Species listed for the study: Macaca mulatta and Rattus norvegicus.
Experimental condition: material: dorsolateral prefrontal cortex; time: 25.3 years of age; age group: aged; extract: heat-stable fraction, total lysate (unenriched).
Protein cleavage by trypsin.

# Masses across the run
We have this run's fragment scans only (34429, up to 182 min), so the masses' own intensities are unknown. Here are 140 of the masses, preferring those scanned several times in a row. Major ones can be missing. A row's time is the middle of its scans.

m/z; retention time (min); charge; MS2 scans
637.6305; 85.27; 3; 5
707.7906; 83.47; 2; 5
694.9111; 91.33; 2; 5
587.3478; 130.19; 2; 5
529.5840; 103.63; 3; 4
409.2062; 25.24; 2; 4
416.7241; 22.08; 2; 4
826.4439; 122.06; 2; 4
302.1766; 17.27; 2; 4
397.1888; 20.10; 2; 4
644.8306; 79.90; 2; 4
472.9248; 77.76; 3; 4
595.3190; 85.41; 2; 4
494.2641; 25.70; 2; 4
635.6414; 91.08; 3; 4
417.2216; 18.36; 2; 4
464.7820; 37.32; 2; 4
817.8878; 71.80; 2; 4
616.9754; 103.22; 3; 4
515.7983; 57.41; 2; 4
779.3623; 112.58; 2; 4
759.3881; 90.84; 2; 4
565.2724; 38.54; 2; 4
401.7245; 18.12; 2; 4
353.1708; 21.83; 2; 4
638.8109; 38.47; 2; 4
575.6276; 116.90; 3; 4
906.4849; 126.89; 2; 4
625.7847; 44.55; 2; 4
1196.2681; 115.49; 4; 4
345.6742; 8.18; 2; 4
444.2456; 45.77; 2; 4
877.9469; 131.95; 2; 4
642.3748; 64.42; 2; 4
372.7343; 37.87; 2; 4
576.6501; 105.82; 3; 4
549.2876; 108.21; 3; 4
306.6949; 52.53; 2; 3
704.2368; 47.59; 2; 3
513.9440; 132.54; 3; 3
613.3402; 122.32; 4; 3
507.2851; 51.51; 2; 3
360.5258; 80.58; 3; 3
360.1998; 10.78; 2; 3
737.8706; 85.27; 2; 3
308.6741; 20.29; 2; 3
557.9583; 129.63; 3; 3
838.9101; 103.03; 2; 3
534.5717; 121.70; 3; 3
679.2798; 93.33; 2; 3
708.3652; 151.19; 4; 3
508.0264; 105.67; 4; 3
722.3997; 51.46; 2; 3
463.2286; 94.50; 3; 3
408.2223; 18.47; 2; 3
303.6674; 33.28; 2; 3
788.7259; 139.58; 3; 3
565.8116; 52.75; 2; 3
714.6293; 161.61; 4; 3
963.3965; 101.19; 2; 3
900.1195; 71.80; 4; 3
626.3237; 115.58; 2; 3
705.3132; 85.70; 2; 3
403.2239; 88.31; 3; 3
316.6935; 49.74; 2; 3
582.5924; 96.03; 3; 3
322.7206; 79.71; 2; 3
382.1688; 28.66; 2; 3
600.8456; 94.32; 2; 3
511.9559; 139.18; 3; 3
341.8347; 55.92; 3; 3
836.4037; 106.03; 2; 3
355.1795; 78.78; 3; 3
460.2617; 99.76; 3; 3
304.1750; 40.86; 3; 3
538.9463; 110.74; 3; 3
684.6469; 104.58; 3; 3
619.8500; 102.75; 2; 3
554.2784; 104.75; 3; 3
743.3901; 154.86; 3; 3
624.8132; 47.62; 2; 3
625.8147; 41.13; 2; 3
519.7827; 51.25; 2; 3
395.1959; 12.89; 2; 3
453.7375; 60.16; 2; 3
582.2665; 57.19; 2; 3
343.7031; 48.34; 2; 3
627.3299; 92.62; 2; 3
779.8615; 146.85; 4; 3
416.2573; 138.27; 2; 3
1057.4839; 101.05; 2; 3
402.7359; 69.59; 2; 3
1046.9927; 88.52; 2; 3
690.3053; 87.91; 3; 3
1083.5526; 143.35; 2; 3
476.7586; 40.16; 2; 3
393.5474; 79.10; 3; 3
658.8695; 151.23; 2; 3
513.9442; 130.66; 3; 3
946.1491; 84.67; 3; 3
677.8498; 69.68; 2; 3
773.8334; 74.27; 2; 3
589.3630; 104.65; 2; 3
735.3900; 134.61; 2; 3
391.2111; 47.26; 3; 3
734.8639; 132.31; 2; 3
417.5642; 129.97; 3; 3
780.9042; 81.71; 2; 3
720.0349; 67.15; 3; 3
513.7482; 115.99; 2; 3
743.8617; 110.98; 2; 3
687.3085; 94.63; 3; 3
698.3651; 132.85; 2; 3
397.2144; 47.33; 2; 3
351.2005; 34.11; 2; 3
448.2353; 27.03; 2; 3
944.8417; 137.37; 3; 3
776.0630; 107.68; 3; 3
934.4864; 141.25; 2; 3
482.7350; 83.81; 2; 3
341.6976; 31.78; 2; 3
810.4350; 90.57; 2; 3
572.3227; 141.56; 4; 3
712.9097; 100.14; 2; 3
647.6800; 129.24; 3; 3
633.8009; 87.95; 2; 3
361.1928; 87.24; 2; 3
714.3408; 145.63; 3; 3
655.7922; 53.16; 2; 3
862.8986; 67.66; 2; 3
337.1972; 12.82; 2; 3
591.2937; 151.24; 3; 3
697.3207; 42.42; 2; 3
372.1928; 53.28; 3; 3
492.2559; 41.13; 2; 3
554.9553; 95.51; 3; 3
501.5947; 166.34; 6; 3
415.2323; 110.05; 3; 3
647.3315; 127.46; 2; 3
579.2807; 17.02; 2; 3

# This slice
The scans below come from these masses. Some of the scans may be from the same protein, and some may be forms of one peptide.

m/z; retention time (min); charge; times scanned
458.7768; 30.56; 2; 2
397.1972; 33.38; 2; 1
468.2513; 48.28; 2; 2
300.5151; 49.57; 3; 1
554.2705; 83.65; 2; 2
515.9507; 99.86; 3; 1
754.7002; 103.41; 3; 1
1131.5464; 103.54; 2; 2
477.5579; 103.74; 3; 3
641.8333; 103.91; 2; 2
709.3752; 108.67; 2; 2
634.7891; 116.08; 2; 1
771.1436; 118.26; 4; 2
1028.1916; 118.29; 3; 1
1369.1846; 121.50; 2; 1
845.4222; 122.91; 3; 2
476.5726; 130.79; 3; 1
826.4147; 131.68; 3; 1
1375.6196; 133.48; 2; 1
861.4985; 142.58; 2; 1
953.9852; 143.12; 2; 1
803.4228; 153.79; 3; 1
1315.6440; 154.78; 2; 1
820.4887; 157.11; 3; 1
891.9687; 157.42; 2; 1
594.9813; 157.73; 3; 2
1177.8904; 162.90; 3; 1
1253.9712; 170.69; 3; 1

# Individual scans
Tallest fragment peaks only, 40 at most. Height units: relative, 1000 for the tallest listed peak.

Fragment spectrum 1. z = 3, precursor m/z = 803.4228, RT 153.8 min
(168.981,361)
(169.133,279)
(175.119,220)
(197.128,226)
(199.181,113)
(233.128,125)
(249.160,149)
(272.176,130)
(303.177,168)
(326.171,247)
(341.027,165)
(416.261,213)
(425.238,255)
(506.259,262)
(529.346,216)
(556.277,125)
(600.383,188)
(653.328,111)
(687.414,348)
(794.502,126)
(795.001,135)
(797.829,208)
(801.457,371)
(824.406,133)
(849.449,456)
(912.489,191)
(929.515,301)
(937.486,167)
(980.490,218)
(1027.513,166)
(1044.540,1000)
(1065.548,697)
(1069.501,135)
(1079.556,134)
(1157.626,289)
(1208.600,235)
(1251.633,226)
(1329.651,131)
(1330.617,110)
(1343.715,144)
Peptide: ILNAHMGSLQWIDQNSALLQR
Certainty: high
Lower-ranked matches: n/a
Fragment assignments:
175.119 → y1
199.181 → a2
303.177 → y2
416.261 → y3
529.346 → y4
600.383 → y5
687.414 → y6
801.457 → y7
824.406 → b8
912.489 → y8-NH3
929.515 → y8
937.486 → b9
1027.513 → y9-NH3
1044.540 → y9
1065.548 → b10
1157.626 → y10
1251.633 → b11
1343.715 → y11

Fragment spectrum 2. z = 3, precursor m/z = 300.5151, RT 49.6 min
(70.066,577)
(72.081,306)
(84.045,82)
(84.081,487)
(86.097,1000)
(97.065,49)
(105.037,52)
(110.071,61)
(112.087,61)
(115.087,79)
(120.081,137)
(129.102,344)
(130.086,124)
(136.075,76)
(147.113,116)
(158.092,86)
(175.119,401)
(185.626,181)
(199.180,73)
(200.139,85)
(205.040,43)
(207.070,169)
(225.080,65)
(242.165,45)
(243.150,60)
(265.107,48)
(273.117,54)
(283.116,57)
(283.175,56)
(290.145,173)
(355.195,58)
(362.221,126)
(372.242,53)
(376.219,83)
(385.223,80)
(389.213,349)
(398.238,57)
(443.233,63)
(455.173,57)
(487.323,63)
Peptide: AKTPLVDR
Certainty: high
Lower-ranked matches: n/a
Fragment assignments:
70.066 → imm P
72.081 → imm V
84.081 → imm K-NH3
86.097 → imm L/I
112.087 → imm R-NH3
158.092 → y1-NH3
175.119 → y1
200.139 → b2
273.117 → y2-NH3
283.175 → b3-H2O
290.145 → y2
389.213 → y3
398.238 → b4

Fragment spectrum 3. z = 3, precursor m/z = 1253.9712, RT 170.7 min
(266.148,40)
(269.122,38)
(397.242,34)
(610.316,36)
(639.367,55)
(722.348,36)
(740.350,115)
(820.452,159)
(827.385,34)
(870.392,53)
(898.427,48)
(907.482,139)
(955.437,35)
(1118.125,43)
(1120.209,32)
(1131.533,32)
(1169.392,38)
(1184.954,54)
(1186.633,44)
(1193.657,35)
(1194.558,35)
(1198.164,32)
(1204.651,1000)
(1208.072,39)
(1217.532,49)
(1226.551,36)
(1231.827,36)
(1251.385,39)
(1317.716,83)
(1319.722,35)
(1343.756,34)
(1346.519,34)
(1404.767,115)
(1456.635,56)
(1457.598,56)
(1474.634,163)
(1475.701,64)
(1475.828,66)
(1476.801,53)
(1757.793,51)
Peptide: EQPGNTISAGQEDFPSVLLETAASLPSLSPLSAASFK
Certainty: fairly high
Lower-ranked matches: n/a
Fragment assignments:
269.122 → internal PGN
397.242 → internal PSVL
610.316 → y6
639.367 → internal PSVLLE
722.348 → b7-H2O
740.350 → b7
820.452 → y8
827.385 → b8
898.427 → b9
907.482 → y9
955.437 → b10
1186.633 → y12-H2O
1204.651 → y12
1404.767 → y14
1456.635 → b14-H2O
1457.598 → b14-NH3
1474.634 → b14
1757.793 → b17

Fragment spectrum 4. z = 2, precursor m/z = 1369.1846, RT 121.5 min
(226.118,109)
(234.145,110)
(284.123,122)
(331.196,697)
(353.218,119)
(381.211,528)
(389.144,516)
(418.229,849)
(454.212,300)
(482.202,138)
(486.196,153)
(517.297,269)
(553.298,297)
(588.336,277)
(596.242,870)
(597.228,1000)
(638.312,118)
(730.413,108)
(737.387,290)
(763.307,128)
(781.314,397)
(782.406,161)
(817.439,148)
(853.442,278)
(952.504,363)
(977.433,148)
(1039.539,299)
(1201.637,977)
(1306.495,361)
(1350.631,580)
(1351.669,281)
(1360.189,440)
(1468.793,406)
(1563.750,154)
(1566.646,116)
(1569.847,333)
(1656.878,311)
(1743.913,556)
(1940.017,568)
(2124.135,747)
Peptide: QPSWDPSPVSSTVPAPSSLSAAAVSPSK
Certainty: high
Lower-ranked matches: n/a
Fragment assignments:
226.118 → b2
234.145 → y2
331.196 → y3
381.211 → internal PSPV
389.144 → internal SWD
418.229 → y4
482.202 → b4-NH3
486.196 → internal PSWD
517.297 → y5
553.298 → internal PAPSSL
588.336 → y6
596.242 → b5-H2O
597.228 → b5-NH3
730.413 → y8
781.314 → b7-NH3
817.439 → y9
977.433 → b9-NH3
1201.637 → y13
1350.631 → b13-H2O
1360.189 → prec-H2O 2+
1468.793 → y16
1569.847 → y17
1656.878 → y18
1743.913 → y19
1940.017 → y21
2124.135 → y23

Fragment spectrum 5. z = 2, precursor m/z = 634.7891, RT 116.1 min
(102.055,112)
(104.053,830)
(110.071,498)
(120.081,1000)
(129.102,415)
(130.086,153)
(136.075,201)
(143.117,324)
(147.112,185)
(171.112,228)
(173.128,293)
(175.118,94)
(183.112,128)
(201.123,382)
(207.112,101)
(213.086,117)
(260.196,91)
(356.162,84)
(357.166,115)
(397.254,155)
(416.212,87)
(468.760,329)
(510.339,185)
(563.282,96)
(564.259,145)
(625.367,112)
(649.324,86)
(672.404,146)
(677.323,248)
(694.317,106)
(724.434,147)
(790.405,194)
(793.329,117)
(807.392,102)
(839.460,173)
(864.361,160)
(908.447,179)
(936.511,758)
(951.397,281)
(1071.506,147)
Peptide: GLFSANDWQCK
Certainty: high
Lower-ranked matches: n/a
Fragment assignments:
120.081 → imm F
129.102 → y1-H2O
130.086 → y1-NH3
143.117 → a2
147.112 → y1
171.112 → b2
564.259 → y4
793.329 → y6
864.361 → y7
951.397 → y8

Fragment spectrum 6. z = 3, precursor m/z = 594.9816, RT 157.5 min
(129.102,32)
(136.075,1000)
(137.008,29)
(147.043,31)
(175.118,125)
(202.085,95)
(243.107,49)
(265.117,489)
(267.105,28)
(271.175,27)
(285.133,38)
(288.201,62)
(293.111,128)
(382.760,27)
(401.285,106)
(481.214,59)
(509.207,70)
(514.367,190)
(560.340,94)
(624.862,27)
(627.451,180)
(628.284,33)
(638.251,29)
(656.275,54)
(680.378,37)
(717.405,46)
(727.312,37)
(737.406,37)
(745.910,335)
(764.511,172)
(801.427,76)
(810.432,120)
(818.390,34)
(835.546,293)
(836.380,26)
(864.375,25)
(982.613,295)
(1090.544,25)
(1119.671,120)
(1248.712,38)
Peptide: YEGGQEHFAHLLILR
Certainty: high
Lower-ranked matches: n/a
Fragment assignments:
136.075 → imm Y
175.118 → y1
243.107 → internal GGQ
265.117 → a2
267.105 → internal EH
271.175 → y2-NH3
285.133 → internal HF
288.201 → y2
293.111 → b2
382.760 → y6 2+
401.285 → y3
514.367 → y4
560.340 → y9 2+
624.862 → y10 2+
627.451 → y5
680.378 → y11-NH3 2+
717.405 → y12 2+
745.910 → y13 2+
764.511 → y6
801.427 → y14-H2O 2+
810.432 → y14 2+
835.546 → y7
982.613 → y8
1119.671 → y9
1248.712 → y10

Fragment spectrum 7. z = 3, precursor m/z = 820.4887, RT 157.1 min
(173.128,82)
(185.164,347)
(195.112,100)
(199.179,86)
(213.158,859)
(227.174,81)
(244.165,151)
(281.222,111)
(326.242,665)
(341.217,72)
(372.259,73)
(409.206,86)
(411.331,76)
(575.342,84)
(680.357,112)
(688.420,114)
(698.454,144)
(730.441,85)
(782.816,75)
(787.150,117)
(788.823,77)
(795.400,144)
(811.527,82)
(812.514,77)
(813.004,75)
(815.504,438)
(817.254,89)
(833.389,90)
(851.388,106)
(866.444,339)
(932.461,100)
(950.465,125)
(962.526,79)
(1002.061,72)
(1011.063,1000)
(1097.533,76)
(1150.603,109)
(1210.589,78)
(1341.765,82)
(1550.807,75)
Peptide: VLLLPPDVSALTTQAEIGGIVKPK
Certainty: fairly high
Lower-ranked matches: n/a
Fragment assignments:
185.164 → a2
195.112 → internal PP
199.179 → internal LL-CO
213.158 → b2
227.174 → internal LL
244.165 → y2
326.242 → b3
341.217 → y7-NH3 2+
372.259 → y3
409.206 → internal PPDV
698.454 → y7
730.441 → b7-H2O
1002.061 → y20-H2O 2+
1011.063 → y20 2+
1341.765 → y13

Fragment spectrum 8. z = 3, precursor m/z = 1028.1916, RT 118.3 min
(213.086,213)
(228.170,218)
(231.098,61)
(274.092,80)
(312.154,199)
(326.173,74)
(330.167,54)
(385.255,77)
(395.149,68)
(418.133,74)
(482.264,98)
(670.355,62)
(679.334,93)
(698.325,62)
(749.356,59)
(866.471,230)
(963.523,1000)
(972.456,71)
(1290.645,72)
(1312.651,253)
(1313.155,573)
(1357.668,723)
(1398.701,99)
Peptide: ETVKPVEVEEGESVVLPC(+57.02)HPPPSAEPLR via the M+1 peak
Certainty: fairly high
Lower-ranked matches: n/a
Fragment assignments:
213.086 → b2-H2O
228.170 → internal VK
231.098 → b2
312.154 → b3-H2O
330.167 → b3
385.255 → y3
395.149 → internal PC(+57.02)H
482.264 → y9 2+
679.334 → y12 2+
698.325 → b13-H2O 2+
866.471 → y8
963.523 → y9
1312.651 → y24 2+
1313.155 → y24 2+ isotope
1357.668 → y12

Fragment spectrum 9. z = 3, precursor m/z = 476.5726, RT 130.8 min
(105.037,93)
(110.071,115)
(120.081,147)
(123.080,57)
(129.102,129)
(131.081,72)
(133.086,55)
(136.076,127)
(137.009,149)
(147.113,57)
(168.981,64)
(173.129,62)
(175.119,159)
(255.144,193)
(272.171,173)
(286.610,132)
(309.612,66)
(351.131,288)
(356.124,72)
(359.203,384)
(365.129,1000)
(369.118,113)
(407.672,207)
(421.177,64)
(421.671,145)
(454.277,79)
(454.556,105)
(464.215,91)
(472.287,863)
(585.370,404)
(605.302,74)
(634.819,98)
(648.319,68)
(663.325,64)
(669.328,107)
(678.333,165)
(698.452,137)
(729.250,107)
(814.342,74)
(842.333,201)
Peptide: AAVNVS(+79.97)YGISLPR via the M+1 peak
Certainty: low
Lower-ranked matches: AAVN(+0.98)VS(+79.97)YGISLPR (very low); AAVNVSY(+79.97)GISLPR via the M+1 peak (very low)
Fragment assignments for the leading candidate:
136.076 → imm Y
175.119 → y1
255.144 → y2-NH3
272.171 → y2
454.277 → y4-H2O
472.287 → y4
585.370 → y5
669.328 → y12-H2O 2+
678.333 → y12 2+

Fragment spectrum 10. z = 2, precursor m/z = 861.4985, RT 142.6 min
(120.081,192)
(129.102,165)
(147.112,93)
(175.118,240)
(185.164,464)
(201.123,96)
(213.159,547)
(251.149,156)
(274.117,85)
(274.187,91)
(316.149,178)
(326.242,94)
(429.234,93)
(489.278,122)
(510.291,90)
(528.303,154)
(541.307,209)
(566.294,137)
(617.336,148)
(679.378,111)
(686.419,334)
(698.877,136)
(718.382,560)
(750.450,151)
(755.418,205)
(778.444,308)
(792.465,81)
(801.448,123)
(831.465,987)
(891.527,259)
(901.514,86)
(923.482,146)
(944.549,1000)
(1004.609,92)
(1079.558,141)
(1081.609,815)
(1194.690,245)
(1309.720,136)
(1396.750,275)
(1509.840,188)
Peptide: LVLSDLHLLTQSQVR
Certainty: high
Lower-ranked matches: n/a
Fragment assignments:
175.118 → y1
185.164 → a2
201.123 → internal LS
213.159 → b2
251.149 → internal LH
274.187 → y2
316.149 → internal LSD
326.242 → b3
429.234 → internal LSDL
489.278 → y4
510.291 → b5-H2O
528.303 → b5
541.307 → y9 2+
617.336 → y5
698.877 → y12 2+
718.382 → y6
750.450 → a7
755.418 → y13 2+
778.444 → b7
831.465 → y7
891.527 → b8
944.549 → y8
1004.609 → b9
1081.609 → y9
1194.690 → y10
1309.720 → y11
1396.750 → y12
1509.840 → y13

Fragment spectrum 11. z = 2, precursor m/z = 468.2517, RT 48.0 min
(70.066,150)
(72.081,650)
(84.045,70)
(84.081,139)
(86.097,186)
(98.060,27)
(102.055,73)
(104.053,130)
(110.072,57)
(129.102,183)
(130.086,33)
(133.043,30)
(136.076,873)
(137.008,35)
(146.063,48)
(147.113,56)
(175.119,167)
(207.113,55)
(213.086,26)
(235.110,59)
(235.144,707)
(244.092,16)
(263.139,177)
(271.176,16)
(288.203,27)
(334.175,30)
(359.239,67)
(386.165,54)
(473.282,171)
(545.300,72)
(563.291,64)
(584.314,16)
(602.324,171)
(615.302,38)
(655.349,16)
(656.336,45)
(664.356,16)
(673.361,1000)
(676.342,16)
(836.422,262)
Peptide: VYAENAIR
Certainty: high
Lower-ranked matches: n/a
Fragment assignments:
72.081 → imm V
84.045 → imm E-H2O
86.097 → imm L/I
102.055 → imm E
136.076 → imm Y
175.119 → y1
207.113 → internal YA-CO
235.110 → internal YA
235.144 → a2
244.092 → internal EN
263.139 → b2
271.176 → y2-NH3
288.203 → y2
334.175 → b3
359.239 → y3
386.165 → internal AENA
473.282 → y4
584.314 → y5-H2O
602.324 → y5
655.349 → y6-H2O
656.336 → y6-NH3
673.361 → y6
836.422 → y7

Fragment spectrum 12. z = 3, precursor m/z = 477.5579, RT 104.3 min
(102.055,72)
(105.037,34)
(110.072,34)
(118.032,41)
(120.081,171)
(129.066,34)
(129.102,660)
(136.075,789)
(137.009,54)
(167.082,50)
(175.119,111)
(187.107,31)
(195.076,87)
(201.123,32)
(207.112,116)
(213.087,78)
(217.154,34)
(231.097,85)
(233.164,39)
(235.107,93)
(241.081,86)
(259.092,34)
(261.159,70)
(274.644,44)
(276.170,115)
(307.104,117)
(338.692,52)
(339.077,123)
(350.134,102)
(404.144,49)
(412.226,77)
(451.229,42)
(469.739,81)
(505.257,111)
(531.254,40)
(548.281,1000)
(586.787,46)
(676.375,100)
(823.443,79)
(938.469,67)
Peptide: EEYADFKPFER
Certainty: high
Lower-ranked matches: n/a
Fragment assignments:
102.055 → a1
120.081 → imm F
136.075 → imm Y
175.119 → y1
207.112 → internal YA-CO
231.097 → a2
235.107 → internal YA
241.081 → b2-H2O
259.092 → b2
274.644 → y4 2+
276.170 → internal FK
338.692 → y5 2+
350.134 → internal YAD
404.144 → b3-H2O
412.226 → y6 2+
451.229 → y3
469.739 → y7 2+
505.257 → y8 2+
531.254 → y4-NH3
548.281 → y4
586.787 → y9 2+
676.375 → y5
823.443 → y6
938.469 → y7

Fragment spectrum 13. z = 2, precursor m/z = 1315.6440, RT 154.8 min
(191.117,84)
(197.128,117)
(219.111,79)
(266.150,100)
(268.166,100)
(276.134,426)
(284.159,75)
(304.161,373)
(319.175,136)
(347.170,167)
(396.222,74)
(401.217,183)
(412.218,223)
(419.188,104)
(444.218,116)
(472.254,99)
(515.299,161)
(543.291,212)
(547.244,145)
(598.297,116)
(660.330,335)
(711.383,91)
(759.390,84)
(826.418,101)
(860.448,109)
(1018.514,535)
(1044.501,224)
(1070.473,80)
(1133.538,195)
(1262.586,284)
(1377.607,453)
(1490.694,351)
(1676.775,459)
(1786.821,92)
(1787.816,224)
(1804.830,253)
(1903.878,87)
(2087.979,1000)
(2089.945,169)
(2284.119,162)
Peptide: AFGAPVPSVQWLDEDGTTVLQDER
Certainty: high
Lower-ranked matches: n/a
Fragment assignments:
191.117 → a2
197.128 → internal PV
219.111 → b2
266.150 → internal VPS-H2O
268.166 → internal APV
276.134 → b3
284.159 → internal VPS
304.161 → y2
319.175 → a4
347.170 → b4
412.218 → internal PSVQ
419.188 → y3
444.218 → b5
515.299 → a6
543.291 → b6
547.244 → y4
598.297 → internal PSVQW
660.330 → y5
711.383 → internal PSVQWL
759.390 → y6
860.448 → y7
1018.514 → y9
1044.501 → y18 2+
1133.538 → y10
1262.586 → y11
1377.607 → y12
1490.694 → y13
1676.775 → y14
1786.821 → y15-H2O
1787.816 → y15-NH3
1804.830 → y15
1903.878 → y16
2087.979 → y18
2284.119 → y20

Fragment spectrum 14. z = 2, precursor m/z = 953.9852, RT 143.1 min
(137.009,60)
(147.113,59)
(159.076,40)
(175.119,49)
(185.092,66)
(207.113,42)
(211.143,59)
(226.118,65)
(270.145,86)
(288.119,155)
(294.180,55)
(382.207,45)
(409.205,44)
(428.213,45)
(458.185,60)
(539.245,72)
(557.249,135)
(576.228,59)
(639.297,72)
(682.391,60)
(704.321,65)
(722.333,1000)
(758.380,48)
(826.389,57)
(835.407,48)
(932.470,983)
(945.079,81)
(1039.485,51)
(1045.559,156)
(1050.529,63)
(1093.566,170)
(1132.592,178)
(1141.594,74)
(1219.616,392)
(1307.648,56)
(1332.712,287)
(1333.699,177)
Peptide: TGESTVLSSIPLPSEDFK
Certainty: high
Lower-ranked matches: n/a
Fragment assignments:
147.113 → y1
159.076 → b2
185.092 → internal PS
211.143 → internal IP
288.119 → b3
294.180 → y2
409.205 → y3
458.185 → b5-H2O
557.249 → b6-H2O
576.228 → internal PSEDF
639.297 → internal PLPSED
704.321 → y6-H2O
722.333 → y6
835.407 → y7
932.470 → y8
1045.559 → y9
1132.592 → y10
1219.616 → y11
1332.712 → y12

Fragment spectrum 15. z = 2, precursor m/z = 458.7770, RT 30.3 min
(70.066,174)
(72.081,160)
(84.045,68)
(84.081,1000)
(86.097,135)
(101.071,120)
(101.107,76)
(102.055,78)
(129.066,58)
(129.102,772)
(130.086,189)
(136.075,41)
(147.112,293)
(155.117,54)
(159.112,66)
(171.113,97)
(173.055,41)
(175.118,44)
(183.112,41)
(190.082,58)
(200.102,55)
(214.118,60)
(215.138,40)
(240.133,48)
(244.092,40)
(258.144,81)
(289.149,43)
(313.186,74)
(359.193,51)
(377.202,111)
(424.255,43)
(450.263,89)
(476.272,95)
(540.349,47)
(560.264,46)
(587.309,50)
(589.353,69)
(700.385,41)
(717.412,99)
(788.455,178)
Peptide: KAQIVTEK
Certainty: high
Lower-ranked matches: n/a
Fragment assignments:
72.081 → imm V
84.045 → imm E-H2O
84.081 → imm K-NH3
86.097 → imm L/I
101.071 → imm Q
101.107 → a1
102.055 → imm E
129.102 → y1-H2O
130.086 → y1-NH3
147.112 → y1
183.112 → b2-NH3
258.144 → y2-H2O
313.186 → internal AQI
359.193 → y3-H2O
377.202 → y3
424.255 → b4-NH3
450.263 → prec-NH3 2+
476.272 → y4
540.349 → b5
589.353 → y5
700.385 → y6-NH3
717.412 → y6
788.455 → y7

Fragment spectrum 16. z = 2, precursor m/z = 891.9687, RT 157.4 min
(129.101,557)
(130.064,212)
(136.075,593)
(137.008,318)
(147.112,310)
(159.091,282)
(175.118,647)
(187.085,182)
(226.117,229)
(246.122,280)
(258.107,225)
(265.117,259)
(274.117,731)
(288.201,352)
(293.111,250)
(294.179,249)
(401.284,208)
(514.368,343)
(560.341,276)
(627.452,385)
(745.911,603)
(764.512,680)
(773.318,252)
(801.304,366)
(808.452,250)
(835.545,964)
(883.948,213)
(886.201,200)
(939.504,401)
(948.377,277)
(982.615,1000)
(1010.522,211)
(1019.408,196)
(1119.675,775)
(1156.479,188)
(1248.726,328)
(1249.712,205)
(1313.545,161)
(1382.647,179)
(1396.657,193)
The same neutral mass as scan 6, in a different charge state and at about the same time. The peaks in common include scan 6's y5, y6, y7, y8, y9, y9 2+, y10 and y13 2+.
Peptide: YEGGQEHFAHLLILR
Certainty: high
Lower-ranked matches: n/a
Fragment assignments:
136.075 → imm Y
175.118 → y1
258.107 → internal QE
265.117 → a2
288.201 → y2
293.111 → b2
401.284 → y3
514.368 → y4
560.341 → y9 2+
627.452 → y5
745.911 → y13 2+
764.512 → y6
773.318 → a7
801.304 → b7
835.545 → y7
948.377 → b8
982.615 → y8
1019.408 → b9
1119.675 → y9
1156.479 → b10
1248.726 → y10
1382.647 → b12

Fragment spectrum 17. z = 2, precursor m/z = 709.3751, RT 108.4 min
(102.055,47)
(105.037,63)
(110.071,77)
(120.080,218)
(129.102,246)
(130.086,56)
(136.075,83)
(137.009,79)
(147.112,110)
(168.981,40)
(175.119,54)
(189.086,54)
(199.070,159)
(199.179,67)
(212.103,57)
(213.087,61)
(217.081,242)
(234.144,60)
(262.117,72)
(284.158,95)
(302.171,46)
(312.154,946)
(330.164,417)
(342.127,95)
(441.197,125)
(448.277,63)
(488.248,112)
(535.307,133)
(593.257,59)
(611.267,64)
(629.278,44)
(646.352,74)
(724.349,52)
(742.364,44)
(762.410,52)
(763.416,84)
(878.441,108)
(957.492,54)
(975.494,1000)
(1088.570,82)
Peptide: DTLLPDEVSTLSK
Certainty: high
Lower-ranked matches: n/a
Fragment assignments:
102.055 → imm E
129.102 → y1-H2O
130.086 → y1-NH3
147.112 → y1
189.086 → a2
199.070 → b2-H2O
213.087 → internal PD
217.081 → b2
234.144 → y2
302.171 → a3
312.154 → b3-H2O
330.164 → b3
342.127 → internal PDE
441.197 → internal PDEV
448.277 → y4
488.248 → y9 2+
535.307 → y5
629.278 → internal PDEVST
763.416 → y7
878.441 → y8
957.492 → y9-H2O
975.494 → y9
1088.570 → y10

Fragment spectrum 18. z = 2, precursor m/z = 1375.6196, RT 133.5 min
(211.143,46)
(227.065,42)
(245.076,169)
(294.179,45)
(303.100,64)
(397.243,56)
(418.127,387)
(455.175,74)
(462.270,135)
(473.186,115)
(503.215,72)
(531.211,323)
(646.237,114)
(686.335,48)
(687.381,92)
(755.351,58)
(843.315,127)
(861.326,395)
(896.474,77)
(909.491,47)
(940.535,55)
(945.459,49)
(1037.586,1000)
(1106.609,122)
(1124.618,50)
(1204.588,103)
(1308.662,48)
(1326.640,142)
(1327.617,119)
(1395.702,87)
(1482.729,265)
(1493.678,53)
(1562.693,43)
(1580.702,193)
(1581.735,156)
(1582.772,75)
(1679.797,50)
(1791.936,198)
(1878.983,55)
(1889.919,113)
Peptide: (+42.01)-MEDLDQSPLVSSSDS(+79.97)PPRPQPAFK
Certainty: fairly high
Lower-ranked matches: n/a
Fragment assignments:
211.143 → internal PL
227.065 → internal ED-H2O
245.076 → internal ED
294.179 → y2
303.100 → b2
397.243 → internal SPLV
418.127 → b3
462.270 → y4
473.186 → internal EDLD
503.215 → a4
531.211 → b4
646.237 → b5
687.381 → y6
843.315 → b7-H2O
861.326 → b7
896.474 → y17-H3PO4 2+
940.535 → y8
945.459 → y17 2+
1037.586 → y9
1106.609 → y10-H3PO4
1204.588 → y10
1308.662 → y12-H3PO4
1326.640 → prec-H3PO4 2+
1395.702 → y13-H3PO4
1482.729 → y14-H3PO4
1493.678 → y13
1562.693 → y14-H2O
1580.702 → y14
1791.936 → y17-H3PO4
1878.983 → y18-H3PO4
1889.919 → y17

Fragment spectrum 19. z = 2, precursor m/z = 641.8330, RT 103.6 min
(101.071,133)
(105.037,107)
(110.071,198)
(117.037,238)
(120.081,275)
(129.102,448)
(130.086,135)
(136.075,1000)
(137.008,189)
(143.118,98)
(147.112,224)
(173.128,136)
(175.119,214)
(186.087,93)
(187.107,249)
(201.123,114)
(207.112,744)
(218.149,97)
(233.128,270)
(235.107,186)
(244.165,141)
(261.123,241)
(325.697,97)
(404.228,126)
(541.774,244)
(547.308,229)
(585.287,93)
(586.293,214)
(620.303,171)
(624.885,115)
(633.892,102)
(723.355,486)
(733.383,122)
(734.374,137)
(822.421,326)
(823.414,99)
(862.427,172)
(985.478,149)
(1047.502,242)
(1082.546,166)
Peptide: LSPYVHYTFR
Certainty: high
Lower-ranked matches: n/a
Fragment assignments:
110.071 → imm H
120.081 → imm F
136.075 → imm Y
173.128 → a2
175.119 → y1
201.123 → b2
233.128 → internal PY-CO
261.123 → internal PY
541.774 → y8 2+
585.287 → y9 2+
586.293 → y4
723.355 → y5
822.421 → y6
985.478 → y7
1082.546 → y8

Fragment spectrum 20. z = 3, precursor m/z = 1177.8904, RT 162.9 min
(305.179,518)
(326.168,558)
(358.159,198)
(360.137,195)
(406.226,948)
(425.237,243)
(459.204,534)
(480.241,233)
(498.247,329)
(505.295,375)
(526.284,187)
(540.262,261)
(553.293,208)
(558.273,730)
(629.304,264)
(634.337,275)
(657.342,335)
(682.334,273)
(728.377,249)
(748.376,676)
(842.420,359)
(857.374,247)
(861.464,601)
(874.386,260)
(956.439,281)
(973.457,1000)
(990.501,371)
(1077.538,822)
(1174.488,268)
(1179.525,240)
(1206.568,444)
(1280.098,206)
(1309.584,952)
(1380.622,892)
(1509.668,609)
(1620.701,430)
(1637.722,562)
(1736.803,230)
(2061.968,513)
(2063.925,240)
Peptide: VTEEVVANMPEGLTPDLVQEACESELNEVTGTK
Certainty: high
Lower-ranked matches: n/a
Fragment assignments:
305.179 → y3
326.168 → internal PDL
358.159 → internal EEV
360.137 → internal TEE
406.226 → y4
425.237 → internal PDLV
459.204 → b4
505.295 → y5
540.262 → b5-H2O
553.293 → internal PDLVQ
558.273 → b5
634.337 → y6
657.342 → b6
682.334 → internal PDLVQE
728.377 → b7
748.376 → y7
842.420 → b8
861.464 → y8
956.439 → b9-NH3
973.457 → b9
990.501 → y9
1077.538 → y10
1206.568 → y11
1280.098 → y24 2+
1309.584 → y12
1380.622 → y13
1509.668 → y14
1620.701 → y15-NH3
1637.722 → y15
1736.803 → y16
2061.968 → y19

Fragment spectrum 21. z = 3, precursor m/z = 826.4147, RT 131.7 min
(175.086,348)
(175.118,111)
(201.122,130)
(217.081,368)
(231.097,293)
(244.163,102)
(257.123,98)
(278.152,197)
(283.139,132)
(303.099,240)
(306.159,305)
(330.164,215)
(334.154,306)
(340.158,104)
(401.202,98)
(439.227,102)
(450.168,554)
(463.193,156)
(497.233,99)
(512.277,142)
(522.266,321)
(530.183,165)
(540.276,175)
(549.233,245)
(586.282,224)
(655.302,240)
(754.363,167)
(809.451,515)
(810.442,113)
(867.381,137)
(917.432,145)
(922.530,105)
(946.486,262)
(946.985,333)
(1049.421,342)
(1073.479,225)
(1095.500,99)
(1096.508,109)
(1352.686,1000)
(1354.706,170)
Peptide: SEIANAPGGAGSLPCTELPHDLSLK
Certainty: fairly high
Lower-ranked matches: n/a
Fragment assignments:
217.081 → b2
257.123 → internal ANA
283.139 → internal NAP
330.164 → b3
340.158 → internal NAPG
401.202 → b4
497.233 → b5-H2O
586.282 → b6
809.451 → y7
922.530 → y8
946.486 → y19 2+
946.985 → y19 2+ isotope
1352.686 → y12

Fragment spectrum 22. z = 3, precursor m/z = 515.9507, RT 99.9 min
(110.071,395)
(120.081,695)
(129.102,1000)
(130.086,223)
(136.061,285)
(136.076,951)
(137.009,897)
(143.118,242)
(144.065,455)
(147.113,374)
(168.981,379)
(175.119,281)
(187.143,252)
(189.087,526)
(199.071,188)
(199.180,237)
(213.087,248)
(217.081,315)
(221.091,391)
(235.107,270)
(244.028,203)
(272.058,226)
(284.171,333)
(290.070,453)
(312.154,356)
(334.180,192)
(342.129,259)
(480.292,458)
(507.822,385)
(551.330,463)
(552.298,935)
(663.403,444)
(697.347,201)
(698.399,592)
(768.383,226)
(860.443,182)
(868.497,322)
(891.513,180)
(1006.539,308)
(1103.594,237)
Relative to scan 17, the neutral mass is about 128.09 Da heavier. Recurring here: that scan's b2 and y1. Shifted by that mass, divided by the ion's charge: that scan's y5 to 663.403 (y6 here), y7 to 891.513 (y8 here), y8 to 1006.539 (y9 here), y9 to 1103.594 (y10 here), y9 2+ to 552.298 (y10 2+ here).
Peptide: DTLLPDEVSTLSKK
Certainty: fairly high
Lower-ranked matches: n/a
Fragment assignments:
129.102 → y1-H2O
130.086 → y1-NH3
147.113 → y1
189.087 → a2
199.071 → b2-H2O
217.081 → b2
312.154 → b3-H2O
342.129 → internal PDE
552.298 → y10 2+
663.403 → y6
891.513 → y8
1006.539 → y9
1103.594 → y10
Probably co-isolated: YGLFAPVHK (2+, m/z 516.29): b2 221.091, y2 284.171, y4 480.292, y5 551.330, y6 698.399, y8 868.497

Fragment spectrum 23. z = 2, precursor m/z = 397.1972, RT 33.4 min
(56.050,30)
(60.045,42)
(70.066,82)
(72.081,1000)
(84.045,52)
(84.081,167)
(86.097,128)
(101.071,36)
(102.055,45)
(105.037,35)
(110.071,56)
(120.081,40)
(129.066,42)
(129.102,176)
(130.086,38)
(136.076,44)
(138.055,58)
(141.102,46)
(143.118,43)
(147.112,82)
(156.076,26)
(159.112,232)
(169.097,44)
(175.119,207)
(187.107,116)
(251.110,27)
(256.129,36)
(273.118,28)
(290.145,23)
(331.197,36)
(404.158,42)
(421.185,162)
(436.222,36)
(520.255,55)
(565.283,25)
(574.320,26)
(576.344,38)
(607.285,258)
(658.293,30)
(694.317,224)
Peptide: VSSVMDR
Certainty: high
Lower-ranked matches: n/a
Fragment assignments:
60.045 → imm S
72.081 → imm V
159.112 → a2
169.097 → b2-H2O
175.119 → y1
187.107 → b2
256.129 → b3-H2O
273.118 → y2-NH3
290.145 → y2
404.158 → y3-NH3
421.185 → y3
520.255 → y4
607.285 → y5
694.317 → y6

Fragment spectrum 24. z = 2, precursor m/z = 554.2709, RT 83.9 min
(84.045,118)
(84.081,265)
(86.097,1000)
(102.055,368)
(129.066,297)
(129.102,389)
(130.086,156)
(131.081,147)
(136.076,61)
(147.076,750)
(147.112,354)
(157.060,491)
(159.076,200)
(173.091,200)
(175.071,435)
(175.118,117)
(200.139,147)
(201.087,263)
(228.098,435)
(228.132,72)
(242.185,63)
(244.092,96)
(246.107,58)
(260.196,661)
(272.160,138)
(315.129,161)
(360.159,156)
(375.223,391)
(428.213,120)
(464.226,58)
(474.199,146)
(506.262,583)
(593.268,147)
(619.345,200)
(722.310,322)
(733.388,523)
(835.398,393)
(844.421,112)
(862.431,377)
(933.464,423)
Peptide: SSAENIMDLK
Certainty: high
Lower-ranked matches: n/a
Fragment assignments:
84.045 → imm E-H2O
84.081 → imm K-NH3
86.097 → imm L/I
102.055 → imm E
129.102 → y1-H2O
130.086 → y1-NH3
131.081 → internal SA-CO
147.076 → a2
147.112 → y1
157.060 → b2-H2O
159.076 → internal SA
173.091 → internal AE-CO
175.071 → b2
200.139 → internal NI-CO
201.087 → internal AE
228.098 → b3-H2O
228.132 → internal NI
242.185 → y2-H2O
244.092 → internal EN
246.107 → b3
260.196 → y2
315.129 → internal AEN
360.159 → internal IMD
375.223 → y3
428.213 → internal AENI
474.199 → internal NIMD
506.262 → y4
619.345 → y5
733.388 → y6
844.421 → y7-H2O
862.431 → y7
933.464 → y8

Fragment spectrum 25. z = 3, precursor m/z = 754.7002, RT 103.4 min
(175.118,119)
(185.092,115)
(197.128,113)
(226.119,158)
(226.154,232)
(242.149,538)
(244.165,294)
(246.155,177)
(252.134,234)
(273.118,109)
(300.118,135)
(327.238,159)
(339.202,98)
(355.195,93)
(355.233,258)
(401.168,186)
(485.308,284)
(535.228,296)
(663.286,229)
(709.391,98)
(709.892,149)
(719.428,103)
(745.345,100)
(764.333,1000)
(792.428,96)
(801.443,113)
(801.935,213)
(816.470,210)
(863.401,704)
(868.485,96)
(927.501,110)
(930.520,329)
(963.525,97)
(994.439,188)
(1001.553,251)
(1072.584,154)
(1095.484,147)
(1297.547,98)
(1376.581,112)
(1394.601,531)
Peptide: GALILSNAQPSDTMVTQC(+57.02)EAR
Certainty: high
Lower-ranked matches: n/a
Fragment assignments:
175.118 → y1
185.092 → internal PS
226.119 → internal QP
242.149 → b3
246.155 → y2
273.118 → internal SNA
300.118 → internal PSD
327.238 → a4
355.233 → b4
401.168 → internal PSDT
535.228 → y4
663.286 → y5
764.333 → y6
863.401 → y7
868.485 → b9
994.439 → y8
1095.484 → y9
1297.547 → y11
1376.581 → y12-H2O
1394.601 → y12

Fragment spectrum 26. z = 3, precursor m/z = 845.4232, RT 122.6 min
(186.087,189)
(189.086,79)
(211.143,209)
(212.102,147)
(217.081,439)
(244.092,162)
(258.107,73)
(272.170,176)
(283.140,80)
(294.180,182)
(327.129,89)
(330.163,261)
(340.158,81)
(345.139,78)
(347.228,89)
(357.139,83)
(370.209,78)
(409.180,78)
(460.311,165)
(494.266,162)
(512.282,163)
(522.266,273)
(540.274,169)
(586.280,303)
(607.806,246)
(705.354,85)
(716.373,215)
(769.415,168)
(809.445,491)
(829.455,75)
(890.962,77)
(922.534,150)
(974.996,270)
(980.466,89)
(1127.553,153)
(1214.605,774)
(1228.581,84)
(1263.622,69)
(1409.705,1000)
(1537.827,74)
Compared with scan 21, this peptide measures about 57.03 Da heavier. The peaks in common include that scan's b2, b3, b6, y7 and y8. Moved by the same mass, divided by the ion's charge: scan 21's y12 to 1409.705, y19 2+ to 974.996.
Peptide: SEIANAPGGAGSLPC(+57.02)TELPHDLSLK
Certainty: fairly high
Lower-ranked matches: n/a
Fragment assignments:
186.087 → internal AN
189.086 → a2
211.143 → internal LP
212.102 → internal PGG
217.081 → b2
283.140 → internal NAP
330.163 → b3
340.158 → internal NAPG
347.228 → y3
370.209 → internal IANA
460.311 → y4
586.280 → b6
705.354 → y12 2+
809.445 → y7
922.534 → y8
974.996 → y19 2+
980.466 → b20 2+
1409.705 → y12

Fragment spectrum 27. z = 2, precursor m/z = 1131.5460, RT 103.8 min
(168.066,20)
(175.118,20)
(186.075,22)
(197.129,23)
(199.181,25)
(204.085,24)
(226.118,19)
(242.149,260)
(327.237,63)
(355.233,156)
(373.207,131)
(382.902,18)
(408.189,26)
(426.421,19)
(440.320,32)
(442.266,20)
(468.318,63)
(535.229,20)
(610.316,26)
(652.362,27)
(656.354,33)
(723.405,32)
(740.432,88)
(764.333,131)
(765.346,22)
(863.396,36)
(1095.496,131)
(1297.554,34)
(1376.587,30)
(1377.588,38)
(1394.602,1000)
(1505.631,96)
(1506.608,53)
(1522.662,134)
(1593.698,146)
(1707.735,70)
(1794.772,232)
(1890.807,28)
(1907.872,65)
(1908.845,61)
The same neutral mass as scan 25, in a different charge state and at about the same time. Shared peaks include that scan's b4, y1, y4, y6, y7, y9, y11 and y12.
Peptide: GALILSNAQPSDTMVTQC(+57.02)EAR
Certainty: high
Lower-ranked matches: n/a
Fragment assignments:
175.118 → y1
226.118 → internal QP
242.149 → b3
327.237 → a4
355.233 → b4
440.320 → a5
468.318 → b5
535.229 → y4
652.362 → b7-NH3
723.405 → b8-NH3
740.432 → b8
764.333 → y6
863.396 → y7
1095.496 → y9
1297.554 → y11
1376.587 → y12-H2O
1377.588 → y12-NH3
1394.602 → y12
1505.631 → y13-NH3
1522.662 → y13
1593.698 → y14
1707.735 → y15
1794.772 → y16
1890.807 → y17-NH3
1907.872 → y17

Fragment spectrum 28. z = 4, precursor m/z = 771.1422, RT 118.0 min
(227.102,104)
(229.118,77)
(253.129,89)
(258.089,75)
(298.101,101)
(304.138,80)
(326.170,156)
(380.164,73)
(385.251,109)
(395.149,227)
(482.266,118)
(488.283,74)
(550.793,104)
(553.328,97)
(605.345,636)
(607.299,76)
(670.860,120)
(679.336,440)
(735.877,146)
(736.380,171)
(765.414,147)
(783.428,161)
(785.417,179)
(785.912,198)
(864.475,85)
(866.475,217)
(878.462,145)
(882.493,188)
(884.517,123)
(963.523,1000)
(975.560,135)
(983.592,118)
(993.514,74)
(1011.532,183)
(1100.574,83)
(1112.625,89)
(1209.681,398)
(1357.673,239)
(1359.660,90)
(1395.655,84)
Peptide: ETVKPVEVEEGESVVLPC(+57.02)HPPPSAEPLR
Certainty: fairly high
Lower-ranked matches: n/a
Fragment assignments:
227.102 → internal EP
229.118 → internal VE
258.089 → internal PC(+57.02)
326.170 → internal PVE
385.251 → y3
395.149 → internal PC(+57.02)H
482.266 → y9 2+
550.793 → y10 2+
679.336 → y12 2+
735.877 → y13 2+
736.380 → y13 2+ isotope
765.414 → b7-H2O
783.428 → b7
785.417 → y14 2+
785.912 → y14 2+ isotope
864.475 → b8-H2O
866.475 → y8
878.462 → y16 2+
882.493 → b8
963.523 → y9
993.514 → b9-H2O
1011.532 → b9
1100.574 → y10
1357.673 → y12
1395.655 → b13-H2O

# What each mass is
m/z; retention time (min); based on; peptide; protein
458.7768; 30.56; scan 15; KAQIVTEK; RTN4
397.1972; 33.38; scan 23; VSSVMDR; Uncharacterized protein (G7NQA3)
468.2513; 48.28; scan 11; VYAENAIR; Uncharacterized protein (G7NQA3)
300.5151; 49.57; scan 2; AKTPLVDR; RTN4
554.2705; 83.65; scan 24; SSAENIMDLK; RTN4
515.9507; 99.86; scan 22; DTLLPDEVSTLSKK; RTN4
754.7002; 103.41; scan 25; GALILSNAQPSDTMVTQC(+57.02)EAR; L1CAM
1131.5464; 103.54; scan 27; GALILSNAQPSDTMVTQC(+57.02)EAR; L1CAM
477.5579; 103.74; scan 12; EEYADFKPFER; RTN4
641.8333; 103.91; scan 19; LSPYVHYTFR; L1CAM
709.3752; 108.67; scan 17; DTLLPDEVSTLSK; RTN4
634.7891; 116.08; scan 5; GLFSANDWQCK; Zinc finger Ran-binding domain-containing protein 2 (A0A1D5Q8F9)
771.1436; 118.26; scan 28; ETVKPVEVEEGESVVLPC(+57.02)HPPPSAEPLR; L1CAM
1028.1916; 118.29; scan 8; ETVKPVEVEEGESVVLPC(+57.02)HPPPSAEPLR via the M+1 peak; L1CAM
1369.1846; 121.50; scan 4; QPSWDPSPVSSTVPAPSSLSAAAVSPSK; RTN4
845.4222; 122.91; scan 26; SEIANAPGGAGSLPC(+57.02)TELPHDLSLK; RTN4
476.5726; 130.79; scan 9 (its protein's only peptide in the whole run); AAVNVS(+79.97)YGISLPR via the M+1 peak (uncertain); Iqch, if the peptide is right (rests on one peptide)
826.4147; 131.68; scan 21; SEIANAPGGAGSLPCTELPHDLSLK; RTN4
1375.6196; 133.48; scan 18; (+42.01)-MEDLDQSPLVSSSDS(+79.97)PPRPQPAFK; RTN4
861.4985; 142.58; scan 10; LVLSDLHLLTQSQVR; L1CAM
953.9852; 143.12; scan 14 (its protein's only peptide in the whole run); TGESTVLSSIPLPSEDFK; PALMD (rests on one peptide)
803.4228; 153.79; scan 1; ILNAHMGSLQWIDQNSALLQR; NUP62
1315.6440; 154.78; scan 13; AFGAPVPSVQWLDEDGTTVLQDER; L1CAM
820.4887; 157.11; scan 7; VLLLPPDVSALTTQAEIGGIVKPK; RTN4
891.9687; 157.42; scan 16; YEGGQEHFAHLLILR; ORM1
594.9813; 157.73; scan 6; YEGGQEHFAHLLILR; ORM1
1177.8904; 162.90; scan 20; VTEEVVANMPEGLTPDLVQEACESELNEVTGTK; RTN4
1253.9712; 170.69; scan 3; EQPGNTISAGQEDFPSVLLETAASLPSLSPLSAASFK; RTN4

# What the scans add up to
- Scans 2, 3, 4, 7, 12, 15, 17, 18, 20, 21, 22, 24 and 26: 12 peptides of Reticulon (RTN4, F6UZQ6). These scans cover residues 1-24, 105-132, 202-248, 281-288, 383-393, 502-509, 539-571, 813-826, 899-923 and 949-972 of its 1193 residues.
- Scans 8, 10, 13, 19, 25, 27 and 28: 5 peptides of Neural cell adhesion molecule L1 (L1CAM, A0A5F7ZPX1). These scans cover residues 277-304, 523-543, 586-609, 754-768 and 815-824 of its 1393 residues.
- Scans 11 and 23: 2 peptides of Uncharacterized protein (EGK_13128, G7NQA3). These scans cover residues 46-53 and 107-113 of its 195 residues.